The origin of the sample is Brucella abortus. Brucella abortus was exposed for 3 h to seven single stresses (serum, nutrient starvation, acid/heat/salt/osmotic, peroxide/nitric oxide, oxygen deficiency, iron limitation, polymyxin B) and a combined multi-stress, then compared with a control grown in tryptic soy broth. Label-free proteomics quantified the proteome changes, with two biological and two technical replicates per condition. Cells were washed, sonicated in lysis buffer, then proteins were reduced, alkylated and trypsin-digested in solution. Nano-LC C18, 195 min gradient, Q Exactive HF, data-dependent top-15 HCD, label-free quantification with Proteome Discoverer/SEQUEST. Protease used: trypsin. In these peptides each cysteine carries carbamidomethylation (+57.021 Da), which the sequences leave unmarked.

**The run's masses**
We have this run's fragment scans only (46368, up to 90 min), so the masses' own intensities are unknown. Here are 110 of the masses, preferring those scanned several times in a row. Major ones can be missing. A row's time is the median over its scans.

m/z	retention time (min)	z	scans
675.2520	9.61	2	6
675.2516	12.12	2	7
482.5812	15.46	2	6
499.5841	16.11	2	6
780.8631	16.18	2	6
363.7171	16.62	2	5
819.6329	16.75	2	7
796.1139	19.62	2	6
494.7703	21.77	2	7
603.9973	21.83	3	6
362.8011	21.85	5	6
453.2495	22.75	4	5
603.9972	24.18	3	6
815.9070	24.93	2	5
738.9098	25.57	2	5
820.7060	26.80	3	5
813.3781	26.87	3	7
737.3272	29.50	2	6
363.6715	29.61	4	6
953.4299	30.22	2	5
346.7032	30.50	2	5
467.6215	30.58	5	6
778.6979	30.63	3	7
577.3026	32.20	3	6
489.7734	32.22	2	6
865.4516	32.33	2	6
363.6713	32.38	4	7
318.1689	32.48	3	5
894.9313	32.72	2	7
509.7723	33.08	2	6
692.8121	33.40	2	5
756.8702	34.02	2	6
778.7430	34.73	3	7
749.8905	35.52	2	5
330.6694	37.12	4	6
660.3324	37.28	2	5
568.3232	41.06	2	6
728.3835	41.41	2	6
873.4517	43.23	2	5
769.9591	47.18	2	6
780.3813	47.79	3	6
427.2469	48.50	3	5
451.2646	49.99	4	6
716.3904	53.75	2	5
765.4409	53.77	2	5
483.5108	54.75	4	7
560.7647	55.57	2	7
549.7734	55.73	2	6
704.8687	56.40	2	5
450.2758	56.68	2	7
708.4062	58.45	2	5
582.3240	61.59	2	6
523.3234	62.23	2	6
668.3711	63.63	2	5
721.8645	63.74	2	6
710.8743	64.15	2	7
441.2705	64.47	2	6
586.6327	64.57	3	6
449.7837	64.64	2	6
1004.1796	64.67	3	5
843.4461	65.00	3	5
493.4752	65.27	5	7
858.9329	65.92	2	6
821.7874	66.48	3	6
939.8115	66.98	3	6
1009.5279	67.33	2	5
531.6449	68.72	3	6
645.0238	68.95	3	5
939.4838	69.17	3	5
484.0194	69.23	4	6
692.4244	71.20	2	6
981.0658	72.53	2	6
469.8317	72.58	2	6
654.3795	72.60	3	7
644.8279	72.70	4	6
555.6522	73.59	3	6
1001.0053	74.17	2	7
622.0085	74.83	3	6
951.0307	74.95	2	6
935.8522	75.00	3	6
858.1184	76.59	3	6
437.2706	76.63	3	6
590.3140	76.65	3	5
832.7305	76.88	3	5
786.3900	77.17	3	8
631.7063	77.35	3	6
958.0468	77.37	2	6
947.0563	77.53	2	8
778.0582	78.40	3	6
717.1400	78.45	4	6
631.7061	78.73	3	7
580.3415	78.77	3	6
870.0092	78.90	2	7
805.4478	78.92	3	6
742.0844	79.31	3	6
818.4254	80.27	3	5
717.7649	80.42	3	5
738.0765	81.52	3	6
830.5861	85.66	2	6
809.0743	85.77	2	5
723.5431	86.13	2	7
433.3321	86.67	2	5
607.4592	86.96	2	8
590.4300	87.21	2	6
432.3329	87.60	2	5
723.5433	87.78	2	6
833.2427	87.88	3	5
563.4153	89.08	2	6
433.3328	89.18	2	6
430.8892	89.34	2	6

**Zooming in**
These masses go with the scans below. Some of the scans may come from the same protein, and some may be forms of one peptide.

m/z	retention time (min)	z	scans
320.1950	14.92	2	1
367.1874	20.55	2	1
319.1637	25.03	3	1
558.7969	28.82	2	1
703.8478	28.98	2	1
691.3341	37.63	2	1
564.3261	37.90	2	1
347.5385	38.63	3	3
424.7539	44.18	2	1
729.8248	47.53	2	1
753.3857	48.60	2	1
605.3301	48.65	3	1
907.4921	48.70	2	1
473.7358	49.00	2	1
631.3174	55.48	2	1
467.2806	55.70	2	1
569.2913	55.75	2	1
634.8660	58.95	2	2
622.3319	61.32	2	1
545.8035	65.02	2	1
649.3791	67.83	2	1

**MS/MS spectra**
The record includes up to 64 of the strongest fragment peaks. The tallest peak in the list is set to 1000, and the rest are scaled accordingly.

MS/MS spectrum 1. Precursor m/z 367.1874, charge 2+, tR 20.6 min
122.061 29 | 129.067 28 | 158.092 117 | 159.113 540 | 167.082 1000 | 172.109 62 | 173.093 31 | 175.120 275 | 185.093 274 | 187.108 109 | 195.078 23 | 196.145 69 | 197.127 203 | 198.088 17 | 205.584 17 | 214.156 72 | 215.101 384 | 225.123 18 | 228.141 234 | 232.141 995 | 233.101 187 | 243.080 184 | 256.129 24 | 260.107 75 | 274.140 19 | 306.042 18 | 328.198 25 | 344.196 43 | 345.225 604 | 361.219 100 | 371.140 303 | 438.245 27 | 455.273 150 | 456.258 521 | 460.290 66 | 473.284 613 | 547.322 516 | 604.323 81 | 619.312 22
Peak identities:
175.120 → y1+ +R
232.141 → y2+ +G
345.225 → y3+ +L
129.067 → b2+ +GA
260.107 → b3+ +M
158.092 → y1-NH3+
328.198 → y3-NH3+
456.258 → y4-H2O+
371.140 → b4-H2O+
Rank 1: GAMELGR
How sure: 0.95

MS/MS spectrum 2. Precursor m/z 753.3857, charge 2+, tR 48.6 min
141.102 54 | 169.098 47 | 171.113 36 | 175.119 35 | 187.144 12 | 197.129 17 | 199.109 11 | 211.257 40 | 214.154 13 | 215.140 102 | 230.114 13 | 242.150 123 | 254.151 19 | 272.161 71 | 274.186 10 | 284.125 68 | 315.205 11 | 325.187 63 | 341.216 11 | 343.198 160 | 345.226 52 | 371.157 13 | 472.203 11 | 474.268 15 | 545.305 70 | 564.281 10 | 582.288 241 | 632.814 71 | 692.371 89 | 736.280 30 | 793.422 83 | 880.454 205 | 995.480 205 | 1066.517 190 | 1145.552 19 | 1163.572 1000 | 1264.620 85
Peak identities:
175.119 → y1+ +R
274.186 → y2+ +V
345.226 → y3+ +A
474.268 → y4+ +E
545.305 → y5+ +A
692.371 → y6+ +F
793.422 → y7+ +T
880.454 → y8+ +S
995.480 → y9+ +D
1066.517 → y10+ +A
1163.572 → y11+ +P
582.288 → y11++
1264.620 → y12+ +T
632.814 → y12++
242.150 → b3+ +AGI
343.198 → b4+ +T
1145.552 → y11-H2O+
325.187 → b4-H2O+
214.154 → a3+
315.205 → a4+
141.102 → internal PA-CO
169.098 → internal PA
171.113 → internal GI
187.144 → internal IT-CO
197.129 → internal IT-H2O
199.109 → internal TP
215.140 → internal IT
254.151 → internal GIT-H2O
272.161 → internal GIT
284.125 → internal PAD
371.157 → internal PADS
472.203 → internal PADST
Rank 1: AGITPADSTFAEAVR
How sure: 0.99

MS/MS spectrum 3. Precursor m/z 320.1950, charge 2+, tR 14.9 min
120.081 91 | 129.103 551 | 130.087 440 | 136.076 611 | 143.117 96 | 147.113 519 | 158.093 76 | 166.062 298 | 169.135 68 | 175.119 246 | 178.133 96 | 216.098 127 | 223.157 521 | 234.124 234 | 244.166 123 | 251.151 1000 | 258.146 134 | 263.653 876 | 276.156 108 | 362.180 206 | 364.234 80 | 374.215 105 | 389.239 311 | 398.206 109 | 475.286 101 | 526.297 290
Peak identities: -
Rank 1: none found

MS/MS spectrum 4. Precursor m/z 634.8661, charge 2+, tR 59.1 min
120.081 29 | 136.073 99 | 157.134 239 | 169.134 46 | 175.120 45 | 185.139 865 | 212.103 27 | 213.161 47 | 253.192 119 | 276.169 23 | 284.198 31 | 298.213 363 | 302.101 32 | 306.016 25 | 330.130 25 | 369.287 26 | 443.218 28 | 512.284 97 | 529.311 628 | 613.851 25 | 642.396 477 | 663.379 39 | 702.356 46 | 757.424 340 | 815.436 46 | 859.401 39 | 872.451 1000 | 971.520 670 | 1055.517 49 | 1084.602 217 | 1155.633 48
Peak identities:
175.120 → y1+ +R
276.169 → y2+ +T
529.311 → y5+ +PGV
642.396 → y6+ +L
757.424 → y7+ +D
872.451 → y8+ +D
971.520 → y9+ +V
1084.602 → y10+ +L
1155.633 → y11+ +A
298.213 → b3+ +LAL
512.284 → y5-NH3+
157.134 → a2+
213.161 → internal LV
284.198 → internal ALV
330.130 → internal VDD
443.218 → internal LVDD
Rank 1: LALVDDLPGVTR
How sure: 0.99

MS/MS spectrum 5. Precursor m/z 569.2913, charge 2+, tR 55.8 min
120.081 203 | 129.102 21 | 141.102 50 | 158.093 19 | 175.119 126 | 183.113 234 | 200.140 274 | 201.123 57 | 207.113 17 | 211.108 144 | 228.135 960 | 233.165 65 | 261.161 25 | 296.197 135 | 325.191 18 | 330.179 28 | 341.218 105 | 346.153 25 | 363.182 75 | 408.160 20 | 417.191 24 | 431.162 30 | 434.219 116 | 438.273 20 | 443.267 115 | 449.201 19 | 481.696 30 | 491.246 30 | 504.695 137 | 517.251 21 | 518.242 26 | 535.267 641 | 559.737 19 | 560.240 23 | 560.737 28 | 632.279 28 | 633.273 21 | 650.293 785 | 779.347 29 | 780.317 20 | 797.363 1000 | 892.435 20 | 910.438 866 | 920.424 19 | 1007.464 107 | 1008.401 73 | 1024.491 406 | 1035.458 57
Peak identities:
175.119 → y1+ +R
363.182 → y3+ +GM
434.219 → y4+ +A
535.267 → y5+ +T
650.293 → y6+ +D
797.363 → y7+ +F
910.438 → y8+ +L
1024.491 → y9+ +N
228.135 → b2+ +IN
341.218 → b3+ +L
158.093 → y1-NH3+
346.153 → y3-NH3+
417.191 → y4-NH3+
517.251 → y5-H2O+
518.242 → y5-NH3+
632.279 → y6-H2O+
633.273 → y6-NH3+
779.347 → y7-H2O+
892.435 → y8-H2O+
1007.464 → y9-NH3+
211.108 → b2-NH3+
200.140 → a2+
233.165 → internal LF-CO
261.161 → internal LF
120.081 → F immonium
Rank 1: INLFDTAGMR
How sure: 0.99

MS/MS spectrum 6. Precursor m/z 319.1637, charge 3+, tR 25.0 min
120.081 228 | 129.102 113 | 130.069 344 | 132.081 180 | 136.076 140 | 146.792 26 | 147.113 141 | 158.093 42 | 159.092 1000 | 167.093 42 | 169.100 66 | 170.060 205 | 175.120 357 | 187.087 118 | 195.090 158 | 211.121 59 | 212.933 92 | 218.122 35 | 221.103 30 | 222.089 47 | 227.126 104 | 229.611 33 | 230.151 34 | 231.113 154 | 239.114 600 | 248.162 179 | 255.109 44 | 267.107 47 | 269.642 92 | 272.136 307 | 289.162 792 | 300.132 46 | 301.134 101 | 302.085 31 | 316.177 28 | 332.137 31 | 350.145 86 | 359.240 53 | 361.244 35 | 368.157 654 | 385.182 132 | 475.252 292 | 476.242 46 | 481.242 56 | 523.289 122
Peak identities:
175.120 → y1+ +R
289.162 → y2+ +N
239.114 → b2+ +TH
368.157 → b3+ +E
481.242 → b4+ +I
158.093 → y1-NH3+
272.136 → y2-NH3+
229.611 → y3-NH3++
221.103 → b2-H2O+
350.145 → b3-H2O+
211.121 → a2+
267.107 → internal HE
159.092 → W immonium
Rank 1: THEIWNR
How sure: 0.99

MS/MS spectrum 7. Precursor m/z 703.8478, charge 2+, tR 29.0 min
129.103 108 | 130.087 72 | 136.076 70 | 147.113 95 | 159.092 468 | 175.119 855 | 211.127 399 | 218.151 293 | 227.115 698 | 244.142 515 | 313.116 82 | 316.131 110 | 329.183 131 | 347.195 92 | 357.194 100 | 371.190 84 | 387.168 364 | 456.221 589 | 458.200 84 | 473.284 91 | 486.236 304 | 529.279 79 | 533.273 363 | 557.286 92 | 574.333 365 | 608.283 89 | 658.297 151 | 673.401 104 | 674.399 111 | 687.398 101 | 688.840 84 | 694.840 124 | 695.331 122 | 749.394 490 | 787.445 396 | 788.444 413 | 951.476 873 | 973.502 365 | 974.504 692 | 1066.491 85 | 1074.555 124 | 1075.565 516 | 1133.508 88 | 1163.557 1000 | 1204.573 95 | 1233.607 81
Peak identities:
175.119 → y1+ +R
749.394 → y6+
951.476 → y8+ +AM
1066.491 → y9+ +D
1163.557 → y10+ +P
244.142 → b2+ +SR
456.221 → b4+ +PD
658.297 → b6+ +AM
1133.508 → b10+
227.115 → b2-NH3+
608.283 → b11-NH3++
694.840 → precursor-H2O++
695.331 → precursor-NH3++
136.076 → Y immonium
Rank 1: SRPDAMPQSYVR
How sure: 0.99

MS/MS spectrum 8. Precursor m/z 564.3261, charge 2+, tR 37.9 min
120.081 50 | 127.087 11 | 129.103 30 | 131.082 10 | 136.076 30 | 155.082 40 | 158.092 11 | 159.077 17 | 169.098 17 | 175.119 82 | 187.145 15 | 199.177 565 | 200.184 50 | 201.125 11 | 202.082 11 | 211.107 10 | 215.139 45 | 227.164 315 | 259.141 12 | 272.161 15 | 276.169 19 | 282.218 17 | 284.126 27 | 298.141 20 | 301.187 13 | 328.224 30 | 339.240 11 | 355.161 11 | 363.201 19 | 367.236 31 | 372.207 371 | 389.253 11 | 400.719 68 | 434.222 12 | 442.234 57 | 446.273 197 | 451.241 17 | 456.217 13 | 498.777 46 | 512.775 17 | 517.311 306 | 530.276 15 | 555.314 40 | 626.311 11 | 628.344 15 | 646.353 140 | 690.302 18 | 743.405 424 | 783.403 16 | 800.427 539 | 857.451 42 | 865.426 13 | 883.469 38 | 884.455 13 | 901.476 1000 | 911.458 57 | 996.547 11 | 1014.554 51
Peak identities:
175.119 → y1+ +R
276.169 → y2+ +T
389.253 → y3+ +I
446.273 → y4+ +G
517.311 → y5+ +A
646.353 → y6+ +E
743.405 → y7+ +P
372.207 → y7++
800.427 → y8+ +G
400.719 → y8++
901.476 → y9+ +T
451.241 → y9++
1014.554 → y10+ +L
328.224 → b3+ +LLT
158.092 → y1-NH3+
259.141 → y2-NH3+
628.344 → y6-H2O+
363.201 → y7-H2O++
783.403 → y8-NH3+
883.469 → y9-H2O+
884.455 → y9-NH3+
442.234 → y9-H2O++
996.547 → y10-H2O+
498.777 → y10-H2O++
367.236 → b4-H2O+
127.087 → internal GP-CO
131.082 → internal TG-CO
155.082 → internal GP
159.077 → internal TG
187.145 → internal LT-CO
215.139 → internal LT
272.161 → internal LTG
284.126 → internal GPE
298.141 → internal PEA
355.161 → internal GPEA
Rank 1: LLTGPEAGITR
How sure: 0.99

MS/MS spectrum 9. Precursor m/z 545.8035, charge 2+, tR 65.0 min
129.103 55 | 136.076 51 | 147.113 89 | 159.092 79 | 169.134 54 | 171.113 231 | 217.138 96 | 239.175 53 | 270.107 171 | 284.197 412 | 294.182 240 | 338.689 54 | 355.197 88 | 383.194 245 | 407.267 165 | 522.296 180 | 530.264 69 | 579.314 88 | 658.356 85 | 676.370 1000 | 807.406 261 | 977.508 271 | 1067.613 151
Peak identities: -
Rank 1: none found

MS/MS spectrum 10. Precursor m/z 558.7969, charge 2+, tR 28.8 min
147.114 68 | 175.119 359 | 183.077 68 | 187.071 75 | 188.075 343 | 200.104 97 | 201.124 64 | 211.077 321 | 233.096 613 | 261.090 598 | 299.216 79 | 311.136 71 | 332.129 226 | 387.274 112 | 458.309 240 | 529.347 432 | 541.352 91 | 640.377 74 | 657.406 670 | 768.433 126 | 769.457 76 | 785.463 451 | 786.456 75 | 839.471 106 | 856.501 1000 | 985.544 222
Peak identities:
175.119 → y1+ +R
387.274 → y3+ +LV
458.309 → y4+ +A
529.347 → y5+ +A
657.406 → y6+ +Q
785.463 → y7+ +Q
856.501 → y8+ +A
985.544 → y9+ +E
261.090 → b2+ +ME
332.129 → b3+ +A
640.377 → y6-NH3+
768.433 → y7-NH3+
839.471 → y8-NH3+
233.096 → a2+
200.104 → internal AQ
Rank 1: MEAQQAALVR
How sure: 0.99

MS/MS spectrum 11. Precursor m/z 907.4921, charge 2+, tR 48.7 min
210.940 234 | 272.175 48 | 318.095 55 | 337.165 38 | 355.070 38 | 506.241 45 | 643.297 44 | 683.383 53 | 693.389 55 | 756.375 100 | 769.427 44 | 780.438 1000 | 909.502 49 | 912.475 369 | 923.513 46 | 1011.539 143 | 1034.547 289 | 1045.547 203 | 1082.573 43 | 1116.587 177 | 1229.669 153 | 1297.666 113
Peak identities:
683.383 → y7+
780.438 → y8+ +P
1045.547 → y10+ +HQ
1116.587 → y11+ +A
1229.669 → y12+ +I
693.389 → y14++ +GV
769.427 → b7+
1034.547 → b9+ +HQ
272.175 → a2+
Rank 1: WLEGVIAHQPPPAVSGR
How sure: 0.90

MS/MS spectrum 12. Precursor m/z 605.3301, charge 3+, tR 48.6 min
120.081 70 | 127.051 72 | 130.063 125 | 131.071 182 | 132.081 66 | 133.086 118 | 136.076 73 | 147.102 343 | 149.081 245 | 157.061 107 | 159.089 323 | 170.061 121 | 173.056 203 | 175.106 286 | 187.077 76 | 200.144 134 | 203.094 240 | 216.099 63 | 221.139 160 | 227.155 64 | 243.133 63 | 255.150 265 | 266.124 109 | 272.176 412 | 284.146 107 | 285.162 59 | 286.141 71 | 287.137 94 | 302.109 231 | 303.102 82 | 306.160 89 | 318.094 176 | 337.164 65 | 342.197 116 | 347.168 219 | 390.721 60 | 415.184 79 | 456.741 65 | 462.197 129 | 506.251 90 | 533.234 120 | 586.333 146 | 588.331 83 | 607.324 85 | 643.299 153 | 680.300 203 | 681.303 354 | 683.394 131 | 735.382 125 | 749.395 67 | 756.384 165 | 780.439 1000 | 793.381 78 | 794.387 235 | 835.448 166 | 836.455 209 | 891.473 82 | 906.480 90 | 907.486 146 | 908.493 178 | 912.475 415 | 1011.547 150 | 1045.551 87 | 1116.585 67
The same neutral mass as scan 11, in a different charge state and at about the same time. Recurring here: that scan's y7+, y8+, y10+ and y11+.
Peak identities:
586.333 → y6+
683.394 → y7+ +P
342.197 → y7++
780.439 → y8+ +P
390.721 → y8++
908.493 → y9+ +Q
1045.551 → y10+ +H
1116.585 → y11+ +A
906.480 → b8+
891.473 → y9-NH3+
749.395 → y15-NH3++
272.176 → a2+
907.486 → precursor++
286.141 → internal EGV
337.164 → internal AHQ
159.089 → W immonium
Rank 1: WLEGVIAHQPPPAVSGR
How sure: 0.90
Likely also present: SDDAETNAVGVLHAEMR/3 at m/z 605.62, with y2+ 306.160, b3+ 318.094, y5+ 643.299, y6+ 756.384, y8+ 912.475

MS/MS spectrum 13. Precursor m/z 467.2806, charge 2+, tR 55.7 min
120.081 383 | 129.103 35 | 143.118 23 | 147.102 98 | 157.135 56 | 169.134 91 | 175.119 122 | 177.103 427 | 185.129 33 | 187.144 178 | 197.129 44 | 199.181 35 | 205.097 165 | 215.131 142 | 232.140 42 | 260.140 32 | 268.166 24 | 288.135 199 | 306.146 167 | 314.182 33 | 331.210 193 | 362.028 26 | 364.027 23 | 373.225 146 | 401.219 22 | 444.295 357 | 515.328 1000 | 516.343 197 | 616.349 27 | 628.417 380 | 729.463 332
Peak identities:
175.119 → y1+ +R
232.140 → y2+ +G
331.210 → y3+ +V
444.295 → y4+ +I
515.328 → y5+ +A
628.417 → y6+ +L
729.463 → y7+ +T
205.097 → b2+ +GF
306.146 → b3+ +T
314.182 → y3-NH3+
288.135 → b3-H2O+
401.219 → b4-H2O+
177.103 → a2+
157.135 → internal LA-CO
185.129 → internal LA
120.081 → F immonium
Rank 1: GFTLAIVGR
How sure: 0.99

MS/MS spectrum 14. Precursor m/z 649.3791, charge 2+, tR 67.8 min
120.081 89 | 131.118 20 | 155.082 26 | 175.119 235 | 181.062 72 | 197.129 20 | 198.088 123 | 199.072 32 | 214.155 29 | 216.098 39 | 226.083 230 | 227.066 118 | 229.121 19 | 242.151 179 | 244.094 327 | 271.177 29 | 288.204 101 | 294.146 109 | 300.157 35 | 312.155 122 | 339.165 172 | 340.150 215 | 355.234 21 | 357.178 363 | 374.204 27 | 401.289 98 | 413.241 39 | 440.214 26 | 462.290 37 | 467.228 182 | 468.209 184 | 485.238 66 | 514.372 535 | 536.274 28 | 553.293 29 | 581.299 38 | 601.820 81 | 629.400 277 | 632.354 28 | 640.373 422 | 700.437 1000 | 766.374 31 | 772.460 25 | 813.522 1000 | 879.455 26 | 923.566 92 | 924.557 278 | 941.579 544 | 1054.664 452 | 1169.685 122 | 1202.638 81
Peak identities:
175.119 → y1+ +R
288.204 → y2+ +I
401.289 → y3+ +I
514.372 → y4+ +L
629.400 → y5+ +D
700.437 → y6+ +A
813.522 → y7+ +I
941.579 → y8+ +Q
1054.664 → y9+ +L
1169.685 → y10+ +D
244.094 → b2+ +QD
357.178 → b3+ +L
485.238 → b4+ +Q
271.177 → y2-NH3+
923.566 → y8-H2O+
924.557 → y8-NH3+
462.290 → y8-H2O++
226.083 → b2-H2O+
227.066 → b2-NH3+
339.165 → b3-H2O+
340.150 → b3-NH3+
467.228 → b4-H2O+
468.209 → b4-NH3+
581.299 → b5-NH3+
766.374 → b7-H2O+
879.455 → b8-H2O+
216.098 → a2+
640.373 → precursor-H2O++
214.155 → internal LQ-CO
229.121 → internal DL
242.151 → internal LQ
300.157 → internal IAD
355.234 → internal LQI
413.241 → internal IADL
Rank 1: QDLQIADLIIR
How sure: 0.99

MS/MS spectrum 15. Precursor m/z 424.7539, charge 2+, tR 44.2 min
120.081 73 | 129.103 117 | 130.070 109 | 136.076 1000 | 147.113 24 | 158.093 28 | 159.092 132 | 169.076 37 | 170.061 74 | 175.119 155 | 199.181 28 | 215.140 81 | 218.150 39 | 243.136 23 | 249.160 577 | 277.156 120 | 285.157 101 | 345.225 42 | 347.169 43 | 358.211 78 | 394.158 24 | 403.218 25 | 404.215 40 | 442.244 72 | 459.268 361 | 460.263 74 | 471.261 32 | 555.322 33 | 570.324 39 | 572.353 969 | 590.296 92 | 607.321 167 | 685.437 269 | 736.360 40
Peak identities:
175.119 → y1+ +R
345.225 → y3+ +GL
459.268 → y4+ +N
572.353 → y5+ +I
685.437 → y6+ +L
277.156 → b2+ +YL
158.093 → y1-NH3+
442.244 → y4-NH3+
555.322 → y5-NH3+
249.160 → a2+
285.157 → internal ING
136.076 → Y immonium
Rank 1: YLINGLR
How sure: 0.99

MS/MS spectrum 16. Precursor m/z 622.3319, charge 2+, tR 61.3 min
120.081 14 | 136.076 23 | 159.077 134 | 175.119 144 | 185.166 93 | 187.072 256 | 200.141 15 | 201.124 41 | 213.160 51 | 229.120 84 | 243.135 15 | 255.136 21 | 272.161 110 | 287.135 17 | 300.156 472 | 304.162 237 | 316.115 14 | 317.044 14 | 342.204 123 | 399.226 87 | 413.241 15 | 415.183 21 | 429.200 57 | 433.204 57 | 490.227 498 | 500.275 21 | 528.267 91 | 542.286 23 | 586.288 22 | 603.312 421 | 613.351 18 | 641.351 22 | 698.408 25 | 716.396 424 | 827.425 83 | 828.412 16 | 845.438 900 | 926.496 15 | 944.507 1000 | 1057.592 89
Peak identities:
175.119 → y1+ +R
304.162 → y2+ +E
433.204 → y3+ +E
490.227 → y4+ +G
603.312 → y5+ +L
716.396 → y6+ +L
845.438 → y7+ +E
944.507 → y8+ +V
1057.592 → y9+ +I
187.072 → b2+ +DA
300.156 → b3+ +I
399.226 → b4+ +V
528.267 → b5+ +E
641.351 → b6+ +L
287.135 → y2-NH3+
586.288 → y5-NH3+
827.425 → y7-H2O+
828.412 → y7-NH3+
926.496 → y8-H2O+
159.077 → a2+
272.161 → a3+
500.275 → a5+
185.166 → internal IV-CO
201.124 → internal VE-CO
213.160 → internal IV
229.120 → internal VE
243.135 → internal EL
316.115 → internal GEE
342.204 → internal IVE
413.241 → internal AIVE
429.200 → internal LGEE
Rank 1: DAIVELLGEER
How sure: 0.99

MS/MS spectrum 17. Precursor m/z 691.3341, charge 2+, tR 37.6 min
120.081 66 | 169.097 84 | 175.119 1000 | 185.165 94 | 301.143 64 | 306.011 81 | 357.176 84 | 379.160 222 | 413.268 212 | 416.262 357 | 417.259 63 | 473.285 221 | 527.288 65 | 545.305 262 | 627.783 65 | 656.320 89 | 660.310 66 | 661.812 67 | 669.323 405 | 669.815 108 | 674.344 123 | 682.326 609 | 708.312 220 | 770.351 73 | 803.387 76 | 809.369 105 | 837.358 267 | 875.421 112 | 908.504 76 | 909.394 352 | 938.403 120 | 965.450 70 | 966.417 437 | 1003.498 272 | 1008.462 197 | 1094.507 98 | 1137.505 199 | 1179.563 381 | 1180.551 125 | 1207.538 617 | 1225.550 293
Peak identities: -
Rank 1: no confident match

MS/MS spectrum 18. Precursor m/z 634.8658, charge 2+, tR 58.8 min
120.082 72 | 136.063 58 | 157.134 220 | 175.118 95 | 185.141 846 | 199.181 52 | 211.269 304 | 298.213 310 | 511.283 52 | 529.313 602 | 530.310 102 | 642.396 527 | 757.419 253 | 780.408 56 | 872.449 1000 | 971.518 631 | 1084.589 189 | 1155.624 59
Same precursor as scan 4 and at about the same time. Shared peaks include scan 4's y1+, y5+, y6+, y7+, y8+, y9+, y10+ and y11+.
Peak identities:
175.118 → y1+ +R
529.313 → y5+
642.396 → y6+ +L
757.419 → y7+ +D
872.449 → y8+ +D
971.518 → y9+ +V
1084.589 → y10+ +L
1155.624 → y11+ +A
298.213 → b3+ +LAL
157.134 → a2+
Rank 1: LALVDDLPGVTR
How sure: 0.99

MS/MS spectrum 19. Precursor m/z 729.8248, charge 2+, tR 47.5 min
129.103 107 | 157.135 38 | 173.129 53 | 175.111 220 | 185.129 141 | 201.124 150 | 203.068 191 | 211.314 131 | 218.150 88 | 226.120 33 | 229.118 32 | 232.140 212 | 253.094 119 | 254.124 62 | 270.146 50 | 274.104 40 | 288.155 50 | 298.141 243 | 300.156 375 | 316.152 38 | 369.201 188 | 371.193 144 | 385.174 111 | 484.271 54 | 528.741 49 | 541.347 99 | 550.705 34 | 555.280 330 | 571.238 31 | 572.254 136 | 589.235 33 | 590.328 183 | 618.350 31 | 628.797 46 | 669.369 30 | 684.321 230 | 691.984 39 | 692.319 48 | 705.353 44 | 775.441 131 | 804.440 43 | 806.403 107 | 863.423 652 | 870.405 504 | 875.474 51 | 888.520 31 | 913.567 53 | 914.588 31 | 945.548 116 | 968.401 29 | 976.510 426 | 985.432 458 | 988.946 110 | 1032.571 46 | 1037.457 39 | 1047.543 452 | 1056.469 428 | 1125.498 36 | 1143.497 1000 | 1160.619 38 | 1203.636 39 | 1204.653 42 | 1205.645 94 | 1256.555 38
Peak identities:
232.140 → y2+ +GR
369.201 → y3+ +H
555.280 → y4+ +W
684.321 → y5+ +E
870.405 → y6+ +W
985.432 → y7+ +D
1056.469 → y8+ +A
528.741 → y8++
1143.497 → y9+ +S
572.254 → y9++
628.797 → y10++ +I
203.068 → b2+ +DS
316.152 → b3+ +I
968.401 → y7-NH3+
1125.498 → y9-H2O+
298.141 → b3-H2O+
385.174 → b4-H2O+
571.238 → b6-H2O+
288.155 → a3+
173.129 → internal SI-CO
201.124 → internal SI
274.104 → internal SAD
Rank 1: DSISADWEWHGR
How sure: 0.99

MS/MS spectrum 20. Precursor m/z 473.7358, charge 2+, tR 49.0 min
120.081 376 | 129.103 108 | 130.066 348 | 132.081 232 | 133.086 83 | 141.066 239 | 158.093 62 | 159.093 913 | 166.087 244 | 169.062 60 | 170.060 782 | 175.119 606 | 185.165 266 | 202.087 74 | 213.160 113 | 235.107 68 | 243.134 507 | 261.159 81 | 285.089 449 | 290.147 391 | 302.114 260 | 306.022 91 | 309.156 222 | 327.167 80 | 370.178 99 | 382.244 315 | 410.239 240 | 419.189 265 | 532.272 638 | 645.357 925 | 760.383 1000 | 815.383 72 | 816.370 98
Peak identities:
175.119 → y1+ +R
290.147 → y2+ +D
419.189 → y3+ +E
532.272 → y4+ +I
645.357 → y5+ +L
760.383 → y6+ +D
302.114 → b2+ +WD
158.093 → y1-NH3+
243.134 → internal IE
159.093 → W immonium
Rank 1: WDLIEDR
How sure: 0.99

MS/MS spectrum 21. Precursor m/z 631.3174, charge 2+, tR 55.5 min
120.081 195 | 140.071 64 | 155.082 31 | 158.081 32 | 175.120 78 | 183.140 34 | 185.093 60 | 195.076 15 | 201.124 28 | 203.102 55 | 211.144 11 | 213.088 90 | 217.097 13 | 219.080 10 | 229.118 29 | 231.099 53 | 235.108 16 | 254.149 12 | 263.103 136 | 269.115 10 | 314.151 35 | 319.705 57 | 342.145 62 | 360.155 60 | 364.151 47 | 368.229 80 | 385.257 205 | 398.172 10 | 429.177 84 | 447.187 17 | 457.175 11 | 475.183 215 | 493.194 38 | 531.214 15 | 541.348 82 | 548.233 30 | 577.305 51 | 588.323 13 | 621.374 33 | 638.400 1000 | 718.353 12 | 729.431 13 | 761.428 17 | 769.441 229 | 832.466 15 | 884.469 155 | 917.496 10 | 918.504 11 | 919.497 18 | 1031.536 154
Peak identities:
175.120 → y1+ +R
385.257 → y3+ +PI
541.348 → y5+ +GV
638.400 → y6+ +P
319.705 → y6++
769.441 → y7+ +M
884.469 → y8+ +D
1031.536 → y9+ +F
231.099 → b2+ +ET
493.194 → b4+ +FD
368.229 → y3-NH3+
621.374 → y6-NH3+
213.088 → b2-H2O+
360.155 → b3-H2O+
475.183 → b4-H2O+
203.102 → a2+
155.082 → internal PG
211.144 → internal PI
235.108 → internal FD-CO
254.149 → internal PGV
263.103 → internal FD
364.151 → internal TFD
120.081 → F immonium
Rank 1: ETFDMPGVPIR
How sure: 0.99

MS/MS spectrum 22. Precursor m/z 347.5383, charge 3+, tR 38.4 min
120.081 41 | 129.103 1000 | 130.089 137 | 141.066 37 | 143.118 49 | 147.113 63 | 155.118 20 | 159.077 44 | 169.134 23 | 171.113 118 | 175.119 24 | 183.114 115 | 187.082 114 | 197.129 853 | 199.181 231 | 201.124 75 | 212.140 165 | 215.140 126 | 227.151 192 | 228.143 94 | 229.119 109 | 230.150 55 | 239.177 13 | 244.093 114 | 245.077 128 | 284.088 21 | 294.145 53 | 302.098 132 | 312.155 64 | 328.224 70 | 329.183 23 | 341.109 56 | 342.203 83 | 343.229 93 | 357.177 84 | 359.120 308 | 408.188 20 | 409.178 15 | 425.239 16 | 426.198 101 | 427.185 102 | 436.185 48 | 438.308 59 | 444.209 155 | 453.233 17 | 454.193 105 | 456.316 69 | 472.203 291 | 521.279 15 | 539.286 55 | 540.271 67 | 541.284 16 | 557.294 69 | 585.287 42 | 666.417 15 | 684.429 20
Peak identities: -
Rank 1: unassigned

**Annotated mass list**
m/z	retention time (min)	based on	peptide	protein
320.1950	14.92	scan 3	not assigned	-
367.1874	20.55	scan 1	GAMELGR	ABC transporter, ATP-binding/permease protein (Q577R5)
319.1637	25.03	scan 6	THEIWNR	der
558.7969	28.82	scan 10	MEAQQAALVR	ABC transporter, ATP-binding/permease protein (Q577R5)
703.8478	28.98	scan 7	SRPDAMPQSYVR	der
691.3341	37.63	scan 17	not assigned	-
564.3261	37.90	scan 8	LLTGPEAGITR	der
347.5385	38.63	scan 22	not assigned	-
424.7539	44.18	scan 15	YLINGLR	der
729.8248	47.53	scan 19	DSISADWEWHGR	der
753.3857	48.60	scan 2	AGITPADSTFAEAVR	der
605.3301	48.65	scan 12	WLEGVIAHQPPPAVSGR	der
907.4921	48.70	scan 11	WLEGVIAHQPPPAVSGR	der
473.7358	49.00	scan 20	WDLIEDR	der
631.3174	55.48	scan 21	ETFDMPGVPIR	der
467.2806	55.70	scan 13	GFTLAIVGR	der
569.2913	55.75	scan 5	INLFDTAGMR	der
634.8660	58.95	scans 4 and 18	LALVDDLPGVTR	der
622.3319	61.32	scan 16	DAIVELLGEER	der
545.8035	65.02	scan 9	not assigned	-
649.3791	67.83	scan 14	QDLQIADLIIR	der

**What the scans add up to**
- Scans 1 and 10: 2 peptides of ABC transporter, ATP-binding/permease protein (BruAb2_0713, Q577R5). These scans cover residues 225-234 and 306-312 of its 560 residues.
- Scans 2, 4, 5, 6, 7, 8, 11, 12, 13, 14, 15, 16, 18, 19, 20 and 21: 14 peptides of GTPase Der (der, Q57EY6). These scans cover residues 2-10, 27-38, 94-108, 157-167, 237-259, 261-270, 310-320, 332-338, 382-388, 398-414 and 436-465 of its 483 residues.